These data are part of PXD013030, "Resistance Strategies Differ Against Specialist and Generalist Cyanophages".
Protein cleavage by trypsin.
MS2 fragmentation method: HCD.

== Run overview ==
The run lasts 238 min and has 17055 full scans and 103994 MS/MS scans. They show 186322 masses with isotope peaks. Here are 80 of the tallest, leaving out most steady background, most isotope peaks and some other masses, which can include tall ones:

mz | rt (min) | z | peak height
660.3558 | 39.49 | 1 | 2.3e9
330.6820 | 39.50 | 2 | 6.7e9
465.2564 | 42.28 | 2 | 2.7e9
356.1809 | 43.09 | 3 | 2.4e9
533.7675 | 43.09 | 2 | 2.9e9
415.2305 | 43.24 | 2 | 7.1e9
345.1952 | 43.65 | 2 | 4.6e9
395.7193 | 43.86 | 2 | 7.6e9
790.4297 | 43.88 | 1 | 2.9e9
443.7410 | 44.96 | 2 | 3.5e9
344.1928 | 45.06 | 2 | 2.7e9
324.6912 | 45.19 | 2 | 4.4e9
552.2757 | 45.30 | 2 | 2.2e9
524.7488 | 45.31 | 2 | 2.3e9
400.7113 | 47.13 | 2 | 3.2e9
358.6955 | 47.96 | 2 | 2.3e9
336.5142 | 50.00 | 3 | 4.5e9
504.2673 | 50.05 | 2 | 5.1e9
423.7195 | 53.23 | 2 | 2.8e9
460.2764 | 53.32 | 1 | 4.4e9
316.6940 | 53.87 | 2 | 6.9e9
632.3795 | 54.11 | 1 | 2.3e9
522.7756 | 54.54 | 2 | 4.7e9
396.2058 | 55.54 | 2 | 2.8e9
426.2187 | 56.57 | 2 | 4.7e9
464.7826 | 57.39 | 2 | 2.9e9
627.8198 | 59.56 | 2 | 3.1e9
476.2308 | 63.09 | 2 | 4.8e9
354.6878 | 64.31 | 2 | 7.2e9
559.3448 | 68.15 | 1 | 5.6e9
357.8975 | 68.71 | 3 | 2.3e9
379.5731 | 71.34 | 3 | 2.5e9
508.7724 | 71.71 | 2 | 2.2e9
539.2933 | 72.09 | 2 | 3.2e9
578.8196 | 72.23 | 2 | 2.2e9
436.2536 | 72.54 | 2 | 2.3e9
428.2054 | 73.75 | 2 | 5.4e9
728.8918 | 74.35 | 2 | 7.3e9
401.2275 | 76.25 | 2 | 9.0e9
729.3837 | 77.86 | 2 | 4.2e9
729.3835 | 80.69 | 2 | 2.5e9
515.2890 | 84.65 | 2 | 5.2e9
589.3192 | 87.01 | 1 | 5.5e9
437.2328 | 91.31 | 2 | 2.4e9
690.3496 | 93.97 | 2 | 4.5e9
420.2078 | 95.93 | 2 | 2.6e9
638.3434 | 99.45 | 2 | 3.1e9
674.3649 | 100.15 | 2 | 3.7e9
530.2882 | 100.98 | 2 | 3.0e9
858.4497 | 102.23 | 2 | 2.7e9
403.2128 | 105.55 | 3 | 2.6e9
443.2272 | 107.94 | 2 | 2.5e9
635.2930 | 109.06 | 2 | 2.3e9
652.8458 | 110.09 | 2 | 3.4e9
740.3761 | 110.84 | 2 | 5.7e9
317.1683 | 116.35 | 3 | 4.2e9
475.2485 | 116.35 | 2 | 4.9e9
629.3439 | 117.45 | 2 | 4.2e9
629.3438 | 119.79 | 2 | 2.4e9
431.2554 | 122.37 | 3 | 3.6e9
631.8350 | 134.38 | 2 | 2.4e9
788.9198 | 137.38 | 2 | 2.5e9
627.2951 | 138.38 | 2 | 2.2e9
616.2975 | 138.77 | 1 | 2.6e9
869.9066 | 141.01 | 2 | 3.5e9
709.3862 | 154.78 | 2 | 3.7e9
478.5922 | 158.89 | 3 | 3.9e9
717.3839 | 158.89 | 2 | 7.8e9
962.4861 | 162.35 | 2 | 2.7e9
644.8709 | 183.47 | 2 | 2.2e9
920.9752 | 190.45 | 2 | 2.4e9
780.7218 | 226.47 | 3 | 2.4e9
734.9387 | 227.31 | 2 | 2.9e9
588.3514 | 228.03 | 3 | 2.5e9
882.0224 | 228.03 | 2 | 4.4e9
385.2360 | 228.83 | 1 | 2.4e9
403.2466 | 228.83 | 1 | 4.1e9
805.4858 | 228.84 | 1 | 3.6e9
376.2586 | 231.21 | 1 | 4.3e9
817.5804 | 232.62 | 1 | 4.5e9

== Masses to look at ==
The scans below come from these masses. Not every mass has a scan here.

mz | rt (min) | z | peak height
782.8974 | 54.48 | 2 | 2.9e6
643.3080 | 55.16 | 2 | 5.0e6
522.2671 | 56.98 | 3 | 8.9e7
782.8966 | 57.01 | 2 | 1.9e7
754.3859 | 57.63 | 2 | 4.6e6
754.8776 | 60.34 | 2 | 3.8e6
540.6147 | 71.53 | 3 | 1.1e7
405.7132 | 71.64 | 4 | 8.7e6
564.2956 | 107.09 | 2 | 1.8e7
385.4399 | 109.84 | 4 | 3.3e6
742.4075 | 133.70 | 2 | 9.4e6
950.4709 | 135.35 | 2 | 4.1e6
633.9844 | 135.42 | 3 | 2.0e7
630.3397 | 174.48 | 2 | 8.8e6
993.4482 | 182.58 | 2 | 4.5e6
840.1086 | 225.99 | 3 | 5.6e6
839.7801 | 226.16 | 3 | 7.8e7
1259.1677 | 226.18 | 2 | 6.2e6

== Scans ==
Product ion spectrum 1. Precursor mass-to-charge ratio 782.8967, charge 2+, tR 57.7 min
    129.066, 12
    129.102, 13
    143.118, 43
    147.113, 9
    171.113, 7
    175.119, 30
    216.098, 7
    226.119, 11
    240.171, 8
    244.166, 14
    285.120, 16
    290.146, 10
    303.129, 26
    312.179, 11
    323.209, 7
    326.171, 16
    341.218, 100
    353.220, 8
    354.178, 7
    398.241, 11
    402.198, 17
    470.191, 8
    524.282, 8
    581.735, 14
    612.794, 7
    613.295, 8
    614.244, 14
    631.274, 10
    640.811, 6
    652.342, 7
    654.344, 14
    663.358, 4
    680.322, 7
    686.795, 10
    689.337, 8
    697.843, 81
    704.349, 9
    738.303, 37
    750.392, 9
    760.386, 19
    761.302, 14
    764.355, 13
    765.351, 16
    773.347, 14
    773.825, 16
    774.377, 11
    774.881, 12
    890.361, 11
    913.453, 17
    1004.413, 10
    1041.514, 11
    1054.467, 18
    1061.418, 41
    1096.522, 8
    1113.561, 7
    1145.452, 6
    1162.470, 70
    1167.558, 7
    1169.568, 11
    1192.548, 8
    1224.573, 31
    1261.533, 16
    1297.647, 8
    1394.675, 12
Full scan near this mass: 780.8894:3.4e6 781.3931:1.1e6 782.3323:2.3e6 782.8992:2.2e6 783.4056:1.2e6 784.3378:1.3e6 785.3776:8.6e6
Matched peaks: y1 +K at 147.113; y2 +P at 244.166; y3 +P at 341.218; y6 +GHQ at 663.358; y7 +S at 750.392; y8 +Y at 913.453; y9 +Q at 1041.514; y10 +Q at 1169.568; y12 +PQ at 1394.675; y12^2 at 697.843; b1 +[+57.0215]-L at 171.113; b4 +PQQ at 524.282; b5 +Q at 652.342; b9 at 1096.522; b10 +Q at 1224.573; b10^2 at 612.794; y1-H2O at 129.102; y3-H2O at 323.209; y11-NH3^2 at 640.811; y12-NH3^2 at 689.337; a1 at 143.118; a2 at 240.171; precursor-NH3^2 at 774.377; int(PQ) at 226.119; int(PQQ) at 354.178; b10^2 iso1 at 613.295; precursor-NH3^2 iso1 at 774.881
Call: [+57.0215]-LPQQQYSGHQPPK (0.90)

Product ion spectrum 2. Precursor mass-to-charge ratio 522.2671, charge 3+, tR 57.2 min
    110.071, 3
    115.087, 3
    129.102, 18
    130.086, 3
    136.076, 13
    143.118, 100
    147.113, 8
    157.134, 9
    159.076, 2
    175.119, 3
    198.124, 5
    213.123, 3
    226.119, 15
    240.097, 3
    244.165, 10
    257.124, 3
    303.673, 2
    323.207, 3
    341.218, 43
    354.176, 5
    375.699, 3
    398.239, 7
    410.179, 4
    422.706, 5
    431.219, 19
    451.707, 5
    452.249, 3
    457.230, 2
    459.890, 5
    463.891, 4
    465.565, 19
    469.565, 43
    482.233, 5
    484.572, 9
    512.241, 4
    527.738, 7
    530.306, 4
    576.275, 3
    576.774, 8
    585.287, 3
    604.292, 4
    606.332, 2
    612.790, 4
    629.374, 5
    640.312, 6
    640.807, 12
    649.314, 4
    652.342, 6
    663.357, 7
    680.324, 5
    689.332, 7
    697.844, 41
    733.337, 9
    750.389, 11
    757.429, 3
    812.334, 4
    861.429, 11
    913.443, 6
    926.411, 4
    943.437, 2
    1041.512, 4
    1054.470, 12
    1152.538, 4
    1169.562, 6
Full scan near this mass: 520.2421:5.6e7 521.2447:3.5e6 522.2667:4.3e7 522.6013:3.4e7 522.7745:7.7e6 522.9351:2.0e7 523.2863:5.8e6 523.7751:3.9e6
Same neutral mass as scan 1, at another charge and at about the same time. Shared peaks include scan 1's y2, y3, y6, y7, y8, y9, y10 and y12^2.
Matched peaks: y1 +K at 147.113; y2 +P at 244.165; y3 +P at 341.218; y5 +HQ at 606.332; y5^2 at 303.673; y6 +G at 663.357; y7 +S at 750.389; y7^2 at 375.699; y8 +Y at 913.443; y8^2 at 457.230; y9 +Q at 1041.512; y10 +Q at 1169.562; y10^2 at 585.287; y11^2 +Q at 649.314; y12^2 +P at 697.844; y12^3 at 465.565; b5 at 652.342; b10^2 at 612.790; y1-H2O at 129.102; y1-NH3 at 130.086; y3-H2O at 323.207; y4-NH3 at 452.249; y10-NH3 at 1152.538; y10-NH3^2 at 576.774; y11-H2O^2 at 640.312; y11-NH3^2 at 640.807; y12-NH3^2 at 689.332; a1 at 143.118; int(PQ-CO) at 198.124; int(PQ) at 226.119; int(QQ) at 257.124; int(PQQ) at 354.176; int(SGHQ) at 410.179; int(PQQQ) at 482.233; imm H at 110.071; imm Y at 136.076
Call: [+57.0215]-LPQQQYSGHQPPK (0.85)

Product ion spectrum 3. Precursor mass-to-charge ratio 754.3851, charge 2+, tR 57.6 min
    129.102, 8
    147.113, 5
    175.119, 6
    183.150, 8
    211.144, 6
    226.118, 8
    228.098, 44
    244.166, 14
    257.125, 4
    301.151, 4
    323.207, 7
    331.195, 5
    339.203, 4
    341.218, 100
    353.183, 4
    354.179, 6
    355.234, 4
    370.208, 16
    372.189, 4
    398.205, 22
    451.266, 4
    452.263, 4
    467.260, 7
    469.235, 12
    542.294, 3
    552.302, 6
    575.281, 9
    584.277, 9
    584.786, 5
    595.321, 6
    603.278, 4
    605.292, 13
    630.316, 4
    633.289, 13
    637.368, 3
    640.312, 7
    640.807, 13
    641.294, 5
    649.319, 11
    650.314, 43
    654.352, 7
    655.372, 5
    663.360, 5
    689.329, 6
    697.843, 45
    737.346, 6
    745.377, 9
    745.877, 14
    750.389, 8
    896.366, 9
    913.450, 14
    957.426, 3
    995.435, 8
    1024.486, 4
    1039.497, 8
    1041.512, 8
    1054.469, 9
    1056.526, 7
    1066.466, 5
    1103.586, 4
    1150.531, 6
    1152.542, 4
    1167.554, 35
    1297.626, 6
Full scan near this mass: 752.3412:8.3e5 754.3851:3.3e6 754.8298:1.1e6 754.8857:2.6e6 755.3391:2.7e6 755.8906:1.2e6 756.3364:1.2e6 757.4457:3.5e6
Compared with scan 1, the neutral mass is about 57.02 Da lighter. The peaks in common include scan 1's y1, y2, y3, y6, y7, y8, y9 and y12^2. Shifted by that mass, divided by the ion's charge: that scan's b4 to 467.260, b5 to 595.321, b9 to 1039.497, b10 to 1167.554, b10^2 to 584.277.
Matched peaks: y1 +K at 147.113; y2 +P at 244.166; y3 +P at 341.218; y6 +GHQ at 663.360; y7 +S at 750.389; y8 +Y at 913.450; y9 +Q at 1041.512; y11 +QQ at 1297.626; y11^2 at 649.319; y12^2 +P at 697.843; b2 +LP at 211.144; b3 +Q at 339.203; b4 +Q at 467.260; b5 +Q at 595.321; b9 at 1039.497; b10 +Q at 1167.554; b10^2 at 584.277; y1-H2O at 129.102; y3-H2O at 323.207; y4-H2O at 451.266; y9-NH3 at 1024.486; y10-NH3 at 1152.542; y11-H2O^2 at 640.312; y11-NH3^2 at 640.807; y12-NH3^2 at 689.329; b10-NH3 at 1150.531; b10-H2O^2 at 575.281; a2 at 183.150; precursor-H2O^2 at 745.377; precursor-NH3^2 at 745.877; int(PQ) at 226.118; int(QQ) at 257.125; int(PQQ) at 354.179
Call: LPQQQYSGHQPPK (0.99)

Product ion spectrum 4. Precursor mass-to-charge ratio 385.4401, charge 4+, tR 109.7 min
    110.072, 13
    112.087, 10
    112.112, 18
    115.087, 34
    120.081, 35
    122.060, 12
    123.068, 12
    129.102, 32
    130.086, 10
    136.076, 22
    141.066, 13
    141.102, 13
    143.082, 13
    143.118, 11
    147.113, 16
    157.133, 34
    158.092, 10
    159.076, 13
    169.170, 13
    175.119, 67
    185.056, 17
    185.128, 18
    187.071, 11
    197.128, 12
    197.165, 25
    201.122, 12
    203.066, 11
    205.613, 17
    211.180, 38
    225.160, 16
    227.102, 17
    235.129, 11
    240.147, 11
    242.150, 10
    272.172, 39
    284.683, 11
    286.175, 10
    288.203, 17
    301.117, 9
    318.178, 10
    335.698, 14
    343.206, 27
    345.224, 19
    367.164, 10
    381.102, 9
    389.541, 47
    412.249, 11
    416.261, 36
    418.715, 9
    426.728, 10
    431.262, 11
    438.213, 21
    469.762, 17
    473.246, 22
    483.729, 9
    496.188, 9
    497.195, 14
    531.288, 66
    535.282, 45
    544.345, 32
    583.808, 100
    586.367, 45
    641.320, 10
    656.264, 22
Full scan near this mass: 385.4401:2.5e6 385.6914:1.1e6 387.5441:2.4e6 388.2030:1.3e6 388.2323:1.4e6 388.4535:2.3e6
Matched peaks: y1 +R at 175.119; y6^2 at 412.249; y7^2 +D at 469.762; y8^2 +M at 535.282; y9^2 +P at 583.808; y9^3 at 389.541; y10^2 +D at 641.320; b2 +AA at 143.082; y1-NH3 at 158.092; a2 at 115.087; imm H at 110.072; imm R-NH3 at 112.087
Call: AADDPMDRLEIHR (0.98)

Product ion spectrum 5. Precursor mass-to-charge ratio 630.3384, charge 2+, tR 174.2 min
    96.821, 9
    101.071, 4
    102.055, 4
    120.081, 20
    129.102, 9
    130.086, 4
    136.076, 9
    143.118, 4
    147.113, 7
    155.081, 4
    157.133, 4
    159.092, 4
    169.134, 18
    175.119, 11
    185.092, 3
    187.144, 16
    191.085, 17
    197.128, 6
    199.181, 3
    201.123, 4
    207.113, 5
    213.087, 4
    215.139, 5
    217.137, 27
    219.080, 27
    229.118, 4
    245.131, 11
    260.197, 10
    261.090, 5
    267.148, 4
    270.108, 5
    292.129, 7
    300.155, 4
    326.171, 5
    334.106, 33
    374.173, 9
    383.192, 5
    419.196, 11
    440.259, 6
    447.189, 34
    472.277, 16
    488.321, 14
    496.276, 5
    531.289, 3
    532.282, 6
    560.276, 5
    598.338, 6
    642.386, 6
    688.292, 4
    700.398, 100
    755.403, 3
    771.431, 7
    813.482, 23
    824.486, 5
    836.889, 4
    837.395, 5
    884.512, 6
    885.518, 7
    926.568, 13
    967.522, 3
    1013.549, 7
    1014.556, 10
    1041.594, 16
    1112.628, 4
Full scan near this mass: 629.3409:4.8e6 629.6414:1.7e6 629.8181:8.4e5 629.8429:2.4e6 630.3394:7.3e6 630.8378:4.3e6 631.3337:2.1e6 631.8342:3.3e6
Matched peaks: y1 +R at 175.119; y4 +LIS at 488.321; y6 +PD at 700.398; y7 +I at 813.482; y8 +L at 926.568; y9 +D at 1041.594; y10 +A at 1112.628; b2 +M[+15.9949]A at 219.080; b3 +D at 334.106; b4 +L at 447.189; b5 +I at 560.276; b2-CH4SO at 155.081; b3-CH4SO at 270.108; b4-CH4SO at 383.192; b5-CH4SO at 496.276; a2 at 191.085; a4 at 419.196; a5 at 532.282; precursor-CH4SO^2 at 598.338; int(PD-CO) at 185.092; int(IS) at 201.123; int(PD) at 213.087; int(DL) at 229.118; int(ADL) at 300.155; int(IPD) at 326.171
Call: M[+15.9949]ADLIPDLISR (0.99)

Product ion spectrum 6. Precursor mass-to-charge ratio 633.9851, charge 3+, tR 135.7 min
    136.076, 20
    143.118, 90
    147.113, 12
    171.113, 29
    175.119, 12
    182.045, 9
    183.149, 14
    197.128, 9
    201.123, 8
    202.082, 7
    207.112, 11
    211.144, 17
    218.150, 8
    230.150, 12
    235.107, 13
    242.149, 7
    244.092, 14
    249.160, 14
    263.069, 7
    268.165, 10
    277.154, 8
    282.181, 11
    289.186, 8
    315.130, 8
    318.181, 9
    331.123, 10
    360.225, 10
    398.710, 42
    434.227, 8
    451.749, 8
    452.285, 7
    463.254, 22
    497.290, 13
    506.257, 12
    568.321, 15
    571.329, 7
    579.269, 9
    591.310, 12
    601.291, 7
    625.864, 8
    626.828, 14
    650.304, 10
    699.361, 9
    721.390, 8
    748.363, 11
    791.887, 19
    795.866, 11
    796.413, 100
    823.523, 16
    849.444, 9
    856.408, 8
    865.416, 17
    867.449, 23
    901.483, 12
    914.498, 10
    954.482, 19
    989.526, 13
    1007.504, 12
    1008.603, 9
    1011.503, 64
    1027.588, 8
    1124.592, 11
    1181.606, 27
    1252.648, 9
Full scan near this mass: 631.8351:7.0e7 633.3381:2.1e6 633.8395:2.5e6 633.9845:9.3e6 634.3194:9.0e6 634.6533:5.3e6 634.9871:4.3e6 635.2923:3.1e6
Matched peaks: y1 +K at 147.113; y2 +A at 218.150; y3 +A at 289.186; y4 +A at 360.225; y6 +AH at 568.321; y7 +M at 699.361; y8 +P at 796.413; y8^2 at 398.710; y9 +A at 867.449; y9^2 at 434.227; y10 +S at 954.482; y11 +G at 1011.503; y11^2 at 506.257; y12 +L at 1124.592; y13 +G at 1181.606; y13^2 at 591.310; y14 +A at 1252.648; y14^2 at 626.828; y16^2 +NE at 748.363; y17^2 +S at 791.887; y18^2 +F at 865.416; b2 +GI at 171.113; b3 +F at 318.181; y2-NH3 at 201.123; y18-H2O^2 at 856.408; a2 at 143.118; int(SN) at 202.082; int(FS-CO) at 207.112; int(FS) at 235.107; int(AGL) at 242.149; int(NE) at 244.092; int(NEA) at 315.130; int(SNE) at 331.123; int(PMAHAA) at 579.269
Call: GIFSNEAGLGSAPMAHAAAK (0.99)

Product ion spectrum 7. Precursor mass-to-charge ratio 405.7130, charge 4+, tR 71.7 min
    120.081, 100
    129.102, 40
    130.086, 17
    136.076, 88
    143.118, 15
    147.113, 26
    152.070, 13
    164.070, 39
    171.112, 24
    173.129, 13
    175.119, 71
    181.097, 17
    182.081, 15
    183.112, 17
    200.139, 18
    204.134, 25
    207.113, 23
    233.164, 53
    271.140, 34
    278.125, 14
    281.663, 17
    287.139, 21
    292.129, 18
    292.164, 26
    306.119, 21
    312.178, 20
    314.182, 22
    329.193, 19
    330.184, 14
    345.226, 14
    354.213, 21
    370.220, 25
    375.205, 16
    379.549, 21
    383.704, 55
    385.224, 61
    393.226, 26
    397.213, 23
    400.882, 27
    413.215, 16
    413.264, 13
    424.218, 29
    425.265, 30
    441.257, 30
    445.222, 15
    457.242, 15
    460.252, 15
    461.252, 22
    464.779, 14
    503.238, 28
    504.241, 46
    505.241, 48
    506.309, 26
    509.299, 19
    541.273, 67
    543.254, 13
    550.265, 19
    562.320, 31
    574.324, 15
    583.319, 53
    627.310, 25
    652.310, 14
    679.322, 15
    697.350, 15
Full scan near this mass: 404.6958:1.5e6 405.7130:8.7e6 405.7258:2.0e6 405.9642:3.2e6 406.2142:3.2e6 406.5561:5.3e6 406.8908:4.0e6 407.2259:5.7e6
Matched peaks: nothing assigned
Call: unassigned

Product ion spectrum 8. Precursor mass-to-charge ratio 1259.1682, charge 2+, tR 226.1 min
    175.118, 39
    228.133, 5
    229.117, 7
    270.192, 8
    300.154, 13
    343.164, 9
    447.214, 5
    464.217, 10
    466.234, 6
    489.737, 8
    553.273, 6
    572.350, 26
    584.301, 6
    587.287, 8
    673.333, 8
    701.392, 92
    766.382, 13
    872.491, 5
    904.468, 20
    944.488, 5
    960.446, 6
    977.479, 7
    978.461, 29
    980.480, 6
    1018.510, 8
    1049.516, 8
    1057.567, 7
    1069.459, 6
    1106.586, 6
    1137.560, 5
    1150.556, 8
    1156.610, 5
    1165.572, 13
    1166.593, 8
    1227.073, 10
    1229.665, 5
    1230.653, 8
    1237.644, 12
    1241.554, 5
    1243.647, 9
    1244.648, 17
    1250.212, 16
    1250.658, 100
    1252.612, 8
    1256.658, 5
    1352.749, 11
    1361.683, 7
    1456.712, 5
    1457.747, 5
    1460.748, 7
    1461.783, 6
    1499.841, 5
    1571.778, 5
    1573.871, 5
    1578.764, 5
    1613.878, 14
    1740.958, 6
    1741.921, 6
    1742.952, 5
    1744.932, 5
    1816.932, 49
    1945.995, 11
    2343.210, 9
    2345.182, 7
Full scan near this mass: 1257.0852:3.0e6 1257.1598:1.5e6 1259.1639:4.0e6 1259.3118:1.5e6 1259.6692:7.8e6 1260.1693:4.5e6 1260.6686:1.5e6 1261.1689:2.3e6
Matched peaks: y1 +R at 175.118; y5 at 572.350; y6 +E at 701.392; y8 +QD at 944.488; y9 +L at 1057.567; y10 +V at 1156.610; y12 +PV at 1352.749; y13 +F at 1499.841; y14 +N at 1613.878; b2 +RL at 270.192; b7 at 904.468; b8 +N at 1018.510; b9 +F at 1165.572; b11 +PV at 1361.683; b12 +V at 1460.748; b13 +L at 1573.871; b15 +QD at 1816.932; b16 +E at 1945.995; b20 at 2343.210; precursor-NH3^2 at 1250.658
Call: RLPNFFENFPVVLQDEQGIVR (0.99)

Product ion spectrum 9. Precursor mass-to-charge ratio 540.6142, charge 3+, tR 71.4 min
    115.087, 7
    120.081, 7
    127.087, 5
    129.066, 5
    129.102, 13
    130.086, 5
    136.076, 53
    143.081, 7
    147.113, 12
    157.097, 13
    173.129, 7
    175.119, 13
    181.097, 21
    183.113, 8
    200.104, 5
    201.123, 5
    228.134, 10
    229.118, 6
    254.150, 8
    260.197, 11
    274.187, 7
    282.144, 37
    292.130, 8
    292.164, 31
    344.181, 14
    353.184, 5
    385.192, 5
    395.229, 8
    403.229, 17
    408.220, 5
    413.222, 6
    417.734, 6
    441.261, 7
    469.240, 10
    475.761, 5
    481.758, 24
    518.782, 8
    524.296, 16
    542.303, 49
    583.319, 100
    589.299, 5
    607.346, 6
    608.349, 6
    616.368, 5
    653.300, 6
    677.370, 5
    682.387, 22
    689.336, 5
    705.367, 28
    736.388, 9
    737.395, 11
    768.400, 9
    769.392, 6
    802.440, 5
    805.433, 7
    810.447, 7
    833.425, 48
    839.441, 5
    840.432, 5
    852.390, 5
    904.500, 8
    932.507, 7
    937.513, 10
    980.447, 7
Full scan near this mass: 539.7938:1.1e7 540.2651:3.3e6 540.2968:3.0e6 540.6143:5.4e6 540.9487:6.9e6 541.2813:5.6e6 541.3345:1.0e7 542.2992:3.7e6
Matched peaks: y1 +R at 175.119; y5 at 616.368; y7 +DA at 802.440; b3 +RQQ at 413.222; b5 +FE at 689.336; imm F at 120.081
Call: RQQFEQDAAEIKR at M+1 (0.50)

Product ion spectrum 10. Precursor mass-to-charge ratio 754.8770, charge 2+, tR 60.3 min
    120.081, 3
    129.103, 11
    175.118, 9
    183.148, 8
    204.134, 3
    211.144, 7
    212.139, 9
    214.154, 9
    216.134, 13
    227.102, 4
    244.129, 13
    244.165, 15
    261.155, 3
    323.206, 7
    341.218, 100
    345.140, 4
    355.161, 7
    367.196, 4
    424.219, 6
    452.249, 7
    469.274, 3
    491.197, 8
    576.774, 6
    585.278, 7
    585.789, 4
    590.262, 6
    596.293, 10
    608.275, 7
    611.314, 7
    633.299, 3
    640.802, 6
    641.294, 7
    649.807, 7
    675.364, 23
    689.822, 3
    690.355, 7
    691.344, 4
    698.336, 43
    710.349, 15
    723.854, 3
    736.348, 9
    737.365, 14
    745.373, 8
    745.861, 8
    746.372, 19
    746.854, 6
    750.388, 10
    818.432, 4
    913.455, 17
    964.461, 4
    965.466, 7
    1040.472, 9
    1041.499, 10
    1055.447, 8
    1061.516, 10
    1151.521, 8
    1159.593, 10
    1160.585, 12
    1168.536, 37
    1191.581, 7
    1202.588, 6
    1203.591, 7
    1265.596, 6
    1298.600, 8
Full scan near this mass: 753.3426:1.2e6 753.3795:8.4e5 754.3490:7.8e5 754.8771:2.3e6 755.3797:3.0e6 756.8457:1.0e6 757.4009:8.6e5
Against scan 3, the neutral mass is about 0.98 Da heavier. Shared peaks include that scan's b2, y2, y3, y7, y8 and y9. Moved by the same mass, divided by the ion's charge: scan 3's b5 to 596.293, b9 to 1040.472, b10 to 1168.536, y11 to 1298.600, y11^2 to 649.807.
Matched peaks: y2 +PK at 244.165; y3 +P at 341.218; y4 +Q at 469.274; y7 +SGH at 750.388; y8 +Y at 913.455; y9 +Q at 1041.499; y10^2 +Q at 585.278; y11 +Q[+0.9840] at 1298.600; y11^2 at 649.807; y12^2 +P at 698.336; b2 +LP at 211.144; b5 +Q[+0.9840]QQ at 596.293; b9 at 1040.472; b10 +Q at 1168.536; b11 +P at 1265.596; b11^2 at 633.299; y1-H2O at 129.103; y3-H2O at 323.206; y4-NH3 at 452.249; y10-NH3^2 at 576.774; y11-H2O^2 at 640.802; y11-NH3^2 at 641.294; y12-NH3^2 at 689.822; b10-NH3 at 1151.521; a2 at 183.148; precursor-H2O^2 at 745.861; precursor-NH3^2 at 746.372; int(PQ[+0.9840]) at 227.102; int(PQ[+0.9840]Q) at 355.161
Call: LPQ[+0.9840]QQYSGHQPPK (0.65); or LPQQ[+0.9840]QYSGHQPPK (0.30)

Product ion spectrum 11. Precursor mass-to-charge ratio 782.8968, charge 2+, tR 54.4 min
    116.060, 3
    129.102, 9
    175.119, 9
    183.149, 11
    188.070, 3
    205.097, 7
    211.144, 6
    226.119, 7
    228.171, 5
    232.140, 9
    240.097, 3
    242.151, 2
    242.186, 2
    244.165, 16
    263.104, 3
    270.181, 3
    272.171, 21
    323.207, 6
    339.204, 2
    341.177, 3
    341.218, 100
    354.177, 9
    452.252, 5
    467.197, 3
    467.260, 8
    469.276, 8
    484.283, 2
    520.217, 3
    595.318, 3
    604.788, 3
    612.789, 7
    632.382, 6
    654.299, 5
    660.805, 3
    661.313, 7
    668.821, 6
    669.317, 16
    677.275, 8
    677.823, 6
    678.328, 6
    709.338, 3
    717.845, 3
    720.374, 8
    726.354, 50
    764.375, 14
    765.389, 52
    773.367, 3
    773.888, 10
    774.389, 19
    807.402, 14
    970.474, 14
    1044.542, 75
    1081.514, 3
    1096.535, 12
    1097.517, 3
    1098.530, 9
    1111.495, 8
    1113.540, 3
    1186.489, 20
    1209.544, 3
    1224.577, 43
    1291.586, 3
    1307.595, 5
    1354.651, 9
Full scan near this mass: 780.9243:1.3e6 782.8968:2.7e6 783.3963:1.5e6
The same precursor as scan 1, but 3 min earlier. A modification may sit on another residue here, which would move the fragments between the two sites. The peaks in common include scan 1's b10, b10^2, y2 and y3.
Matched peaks: y2 +PK at 244.165; y3 +P at 341.218; y4 +Q at 469.276; y6 +GH[+57.0215] at 720.374; y7 +S at 807.402; y8 +Y at 970.474; y9 +Q at 1098.530; y11 +QQ at 1354.651; y11^2 at 677.823; y12^2 +P at 726.354; b2 +LP at 211.144; b3 +Q at 339.204; b4 +Q at 467.260; b5 +Q at 595.318; b10 at 1224.577; b10^2 at 612.789; b11^2 +P at 661.313; y1-H2O at 129.102; y3-H2O at 323.207; y4-NH3 at 452.252; y9-NH3 at 1081.514; y10-H2O^2 at 604.788; y11-H2O^2 at 668.821; y11-NH3^2 at 669.317; y12-NH3^2 at 717.845; a2 at 183.149; precursor-H2O^2 at 773.888; precursor-NH3^2 at 774.389; int(PQ) at 226.119; int(PQQ) at 354.177; int(SGH[+57.0215]Q) at 467.197; y11^2 iso1 at 678.328
Call: LPQQQYSGH[+57.0215]QPPK (0.75)

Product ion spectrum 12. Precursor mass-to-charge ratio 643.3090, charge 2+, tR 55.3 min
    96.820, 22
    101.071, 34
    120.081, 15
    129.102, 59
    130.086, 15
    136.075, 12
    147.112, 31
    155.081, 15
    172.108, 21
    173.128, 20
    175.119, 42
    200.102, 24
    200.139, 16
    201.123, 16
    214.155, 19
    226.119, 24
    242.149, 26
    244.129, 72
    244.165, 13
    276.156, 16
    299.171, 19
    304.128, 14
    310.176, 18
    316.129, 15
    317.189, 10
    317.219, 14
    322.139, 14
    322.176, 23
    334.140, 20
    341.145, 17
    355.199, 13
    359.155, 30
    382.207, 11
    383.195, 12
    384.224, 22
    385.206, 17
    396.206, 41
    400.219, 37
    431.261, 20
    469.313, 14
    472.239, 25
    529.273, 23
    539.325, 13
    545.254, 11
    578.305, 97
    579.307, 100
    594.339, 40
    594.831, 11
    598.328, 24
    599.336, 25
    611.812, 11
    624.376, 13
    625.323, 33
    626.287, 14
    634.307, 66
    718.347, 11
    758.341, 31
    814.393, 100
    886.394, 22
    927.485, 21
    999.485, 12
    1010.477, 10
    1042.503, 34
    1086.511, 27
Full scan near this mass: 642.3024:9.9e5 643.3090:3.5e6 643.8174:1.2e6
Matched peaks: y1 +R at 175.119; y3 +AA at 317.189; y5 +PD at 529.273; y7 +DN at 758.341; y8 +Q at 886.394; y9 +L at 999.485; y10 +S at 1086.511; b2 +QA at 200.102; b4 +SL at 400.219; b4-H2O at 382.207; b4-NH3 at 383.195; b6-NH3 at 626.287; a1 at 101.071; a2 at 172.108; precursor-H2O^2 at 634.307
Call: QASLQDNPDAAR (0.99)

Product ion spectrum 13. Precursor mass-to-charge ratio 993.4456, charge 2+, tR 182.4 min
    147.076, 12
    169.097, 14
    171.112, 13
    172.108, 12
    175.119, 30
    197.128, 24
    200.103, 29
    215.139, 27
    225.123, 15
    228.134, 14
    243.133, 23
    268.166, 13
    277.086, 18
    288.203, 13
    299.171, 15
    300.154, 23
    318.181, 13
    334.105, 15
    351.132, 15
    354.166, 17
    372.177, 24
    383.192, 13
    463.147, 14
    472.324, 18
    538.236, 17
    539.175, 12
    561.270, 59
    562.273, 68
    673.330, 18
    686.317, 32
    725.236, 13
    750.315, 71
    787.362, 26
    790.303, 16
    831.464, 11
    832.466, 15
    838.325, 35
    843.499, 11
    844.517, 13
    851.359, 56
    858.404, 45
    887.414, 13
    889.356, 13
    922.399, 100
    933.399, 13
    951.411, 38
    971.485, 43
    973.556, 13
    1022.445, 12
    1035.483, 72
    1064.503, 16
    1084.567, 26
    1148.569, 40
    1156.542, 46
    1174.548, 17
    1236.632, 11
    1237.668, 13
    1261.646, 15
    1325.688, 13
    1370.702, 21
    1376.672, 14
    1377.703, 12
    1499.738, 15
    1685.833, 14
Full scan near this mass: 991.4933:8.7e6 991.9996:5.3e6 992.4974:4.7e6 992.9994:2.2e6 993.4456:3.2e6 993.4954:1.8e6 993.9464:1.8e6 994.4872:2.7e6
Matched peaks: y4 at 538.236; y6 +PD at 750.315; y7 +T at 851.359; y8 +A at 922.399; y9 +I at 1035.483; y10 +L at 1148.569; y11 +L at 1261.646; y12 +D at 1376.672; b3 +GEM[+15.9949] at 334.105; b4 +E at 463.147; b6 +FD at 725.236; b7 +L at 838.325; b8 +L at 951.411; b9 +I at 1064.503; b8-CH4SO at 887.414; b8-H2O at 933.399; int(M[+15.9949]EFD) at 539.175
Call: GEM[+15.9949]EFDLLIATPDMM[+31.9898]PK (0.50); or GEM[+15.9949]EFDLLIATPDM[+31.9898]MPK (0.35)

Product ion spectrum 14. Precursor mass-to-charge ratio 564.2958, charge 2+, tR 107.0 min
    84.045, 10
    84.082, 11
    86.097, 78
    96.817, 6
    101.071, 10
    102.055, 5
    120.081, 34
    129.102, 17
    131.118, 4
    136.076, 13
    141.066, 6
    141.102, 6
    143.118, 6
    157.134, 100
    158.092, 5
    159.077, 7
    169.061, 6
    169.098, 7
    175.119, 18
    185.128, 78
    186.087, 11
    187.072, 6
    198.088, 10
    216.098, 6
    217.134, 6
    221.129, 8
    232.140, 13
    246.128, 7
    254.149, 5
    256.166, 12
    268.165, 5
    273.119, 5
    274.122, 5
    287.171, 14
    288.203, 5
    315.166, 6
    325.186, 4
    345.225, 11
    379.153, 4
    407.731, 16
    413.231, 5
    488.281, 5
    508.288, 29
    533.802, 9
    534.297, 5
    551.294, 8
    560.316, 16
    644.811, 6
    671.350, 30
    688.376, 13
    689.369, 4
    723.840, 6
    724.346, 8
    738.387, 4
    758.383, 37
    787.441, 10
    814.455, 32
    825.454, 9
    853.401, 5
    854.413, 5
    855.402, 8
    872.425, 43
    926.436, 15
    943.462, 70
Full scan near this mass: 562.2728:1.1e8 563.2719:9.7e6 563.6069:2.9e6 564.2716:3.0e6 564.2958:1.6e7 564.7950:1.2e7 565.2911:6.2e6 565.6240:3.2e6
Matched peaks: y1 +R at 175.119; y2 +G at 232.140; y3 +L at 345.225; y4 +Y at 508.288; y5 +Y at 671.350; y6 +S at 758.383; y7 +N at 872.425; y8 +A at 943.462; b2 +AL at 185.128; b3 +A at 256.166; y1-NH3 at 158.092; y7-H2O at 854.413; y7-NH3 at 855.402; y8-NH3 at 926.436; a2 at 157.134; int(AN) at 186.087; int(ANS) at 273.119; imm L/I at 86.097; imm Y at 136.076
Call: ALANSYYLGR (0.99)

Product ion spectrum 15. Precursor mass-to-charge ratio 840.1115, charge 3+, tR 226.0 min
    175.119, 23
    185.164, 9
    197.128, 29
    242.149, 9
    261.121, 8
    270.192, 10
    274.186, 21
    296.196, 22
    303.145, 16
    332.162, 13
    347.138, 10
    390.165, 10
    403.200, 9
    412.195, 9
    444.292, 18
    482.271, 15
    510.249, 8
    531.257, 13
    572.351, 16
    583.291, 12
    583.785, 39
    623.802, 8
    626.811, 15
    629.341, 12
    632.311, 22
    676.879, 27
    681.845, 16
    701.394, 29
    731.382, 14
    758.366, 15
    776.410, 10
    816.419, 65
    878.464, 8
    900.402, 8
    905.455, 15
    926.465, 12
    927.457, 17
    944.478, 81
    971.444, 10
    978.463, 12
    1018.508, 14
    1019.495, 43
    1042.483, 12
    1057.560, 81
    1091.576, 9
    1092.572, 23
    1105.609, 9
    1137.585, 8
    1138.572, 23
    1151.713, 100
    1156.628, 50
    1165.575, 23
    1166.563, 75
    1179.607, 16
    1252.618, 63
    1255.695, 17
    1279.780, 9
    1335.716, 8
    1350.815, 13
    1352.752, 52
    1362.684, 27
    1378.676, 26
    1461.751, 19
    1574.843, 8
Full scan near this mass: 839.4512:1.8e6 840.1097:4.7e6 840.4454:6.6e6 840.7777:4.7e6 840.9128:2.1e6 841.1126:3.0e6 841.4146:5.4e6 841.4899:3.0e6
Relative to scan 8, the neutral mass is about 0.99 Da heavier. Recurring here: that scan's b2, y1, y5, y6, y8, y9, y10 and y12. Shifted by that mass: scan 8's b7 to 905.455, b8 to 1019.495, b9 to 1166.563, b11 to 1362.684, b12 to 1461.751.
Matched peaks: y1 +R at 175.119; y2 +V at 274.186; y4 +GI at 444.292; y5 +Q at 572.351; y6 +E at 701.394; y7 +D at 816.419; y8 +Q at 944.478; y9 +L at 1057.560; y10 +V at 1156.628; y11 +V at 1255.695; y12 +P at 1352.752; y12^2 at 676.879; b2 +RL at 270.192; b4 +PN[+0.9840] at 482.271; b5 +F at 629.341; b6 +F at 776.410; b7 +E at 905.455; b8 +N at 1019.495; b8^2 at 510.249; b9 +F at 1166.563; b9^2 at 583.785; b10^2 +P at 632.311; b11 +V at 1362.684; b11^2 at 681.845; b12 +V at 1461.751; b12^2 at 731.382; b13 +L at 1574.843; y8-H2O at 926.465; y8-NH3 at 927.457; y12-NH3 at 1335.716; b10-NH3^2 at 623.802; a9 at 1138.572; int(PV) at 197.128; int(LQ) at 242.149; int(PVV) at 296.196
Call: RLPN[+0.9840]FFENFPVVLQDEQGIVR (0.98)

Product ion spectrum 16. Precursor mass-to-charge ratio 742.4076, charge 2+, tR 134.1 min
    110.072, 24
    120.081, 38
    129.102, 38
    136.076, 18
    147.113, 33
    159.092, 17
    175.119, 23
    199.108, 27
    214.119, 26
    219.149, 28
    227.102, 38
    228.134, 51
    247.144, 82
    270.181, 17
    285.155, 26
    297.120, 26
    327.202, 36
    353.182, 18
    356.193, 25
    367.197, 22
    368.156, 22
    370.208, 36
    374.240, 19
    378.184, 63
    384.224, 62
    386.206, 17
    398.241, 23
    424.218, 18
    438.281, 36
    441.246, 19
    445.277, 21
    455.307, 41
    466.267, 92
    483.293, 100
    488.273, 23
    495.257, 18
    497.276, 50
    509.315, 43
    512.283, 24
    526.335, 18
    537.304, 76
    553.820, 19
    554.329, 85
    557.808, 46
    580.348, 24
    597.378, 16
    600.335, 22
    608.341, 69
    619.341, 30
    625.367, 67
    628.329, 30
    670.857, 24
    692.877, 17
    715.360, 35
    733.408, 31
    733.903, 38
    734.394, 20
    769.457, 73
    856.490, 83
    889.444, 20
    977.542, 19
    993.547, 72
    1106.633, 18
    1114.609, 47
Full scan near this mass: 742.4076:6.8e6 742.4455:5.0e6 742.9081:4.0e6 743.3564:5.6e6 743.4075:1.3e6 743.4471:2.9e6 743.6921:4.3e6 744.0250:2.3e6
Matched peaks: y1 +K at 147.113; y3 +NI at 374.240; y4 +A at 445.277; y7 +PQV at 769.457; y8 +S at 856.490; y9 +H at 993.547; y9^2 at 497.276; y10 +L at 1106.633; y10^2 at 553.820; y11^2 +M at 619.341; y12^2 +F at 692.877; b2 +VF at 247.144; b3 +M at 378.184; b5 +LH at 628.329; b6 +S at 715.360; y1-H2O at 129.102; y9-H2O^2 at 488.273; a2 at 219.149; a5 at 600.335; precursor-H2O^2 at 733.408; int(VAN) at 285.155; int(VANI) at 398.241; imm H at 110.072; imm F at 120.081; precursor-H2O^2 iso1 at 733.903
Call: VFMLHSPQVANIK (0.99)

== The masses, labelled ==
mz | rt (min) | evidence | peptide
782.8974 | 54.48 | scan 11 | LPQQQYSGH[+57.0215]QPPK (uncertain)
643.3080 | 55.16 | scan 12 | QASLQDNPDAAR
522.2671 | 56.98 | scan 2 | [+57.0215]-LPQQQYSGHQPPK
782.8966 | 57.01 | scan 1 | [+57.0215]-LPQQQYSGHQPPK
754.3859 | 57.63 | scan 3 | LPQQQYSGHQPPK
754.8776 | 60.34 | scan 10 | LPQ[+0.9840]QQYSGHQPPK (site uncertain)
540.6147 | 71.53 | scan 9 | RQQFEQDAAEIKR at M+1 (uncertain)
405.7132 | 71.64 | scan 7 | unassigned
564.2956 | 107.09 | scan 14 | ALANSYYLGR
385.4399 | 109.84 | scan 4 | AADDPMDRLEIHR
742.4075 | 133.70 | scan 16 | VFMLHSPQVANIK
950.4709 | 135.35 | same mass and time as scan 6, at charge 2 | GIFSNEAGLGSAPMAHAAAK
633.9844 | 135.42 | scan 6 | GIFSNEAGLGSAPMAHAAAK
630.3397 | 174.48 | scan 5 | M[+15.9949]ADLIPDLISR
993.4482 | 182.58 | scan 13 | GEM[+15.9949]EFDLLIATPDMM[+31.9898]PK (site uncertain)
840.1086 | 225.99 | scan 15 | RLPN[+0.9840]FFENFPVVLQDEQGIVR
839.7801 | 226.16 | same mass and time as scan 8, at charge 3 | RLPNFFENFPVVLQDEQGIVR
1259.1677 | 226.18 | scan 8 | RLPNFFENFPVVLQDEQGIVR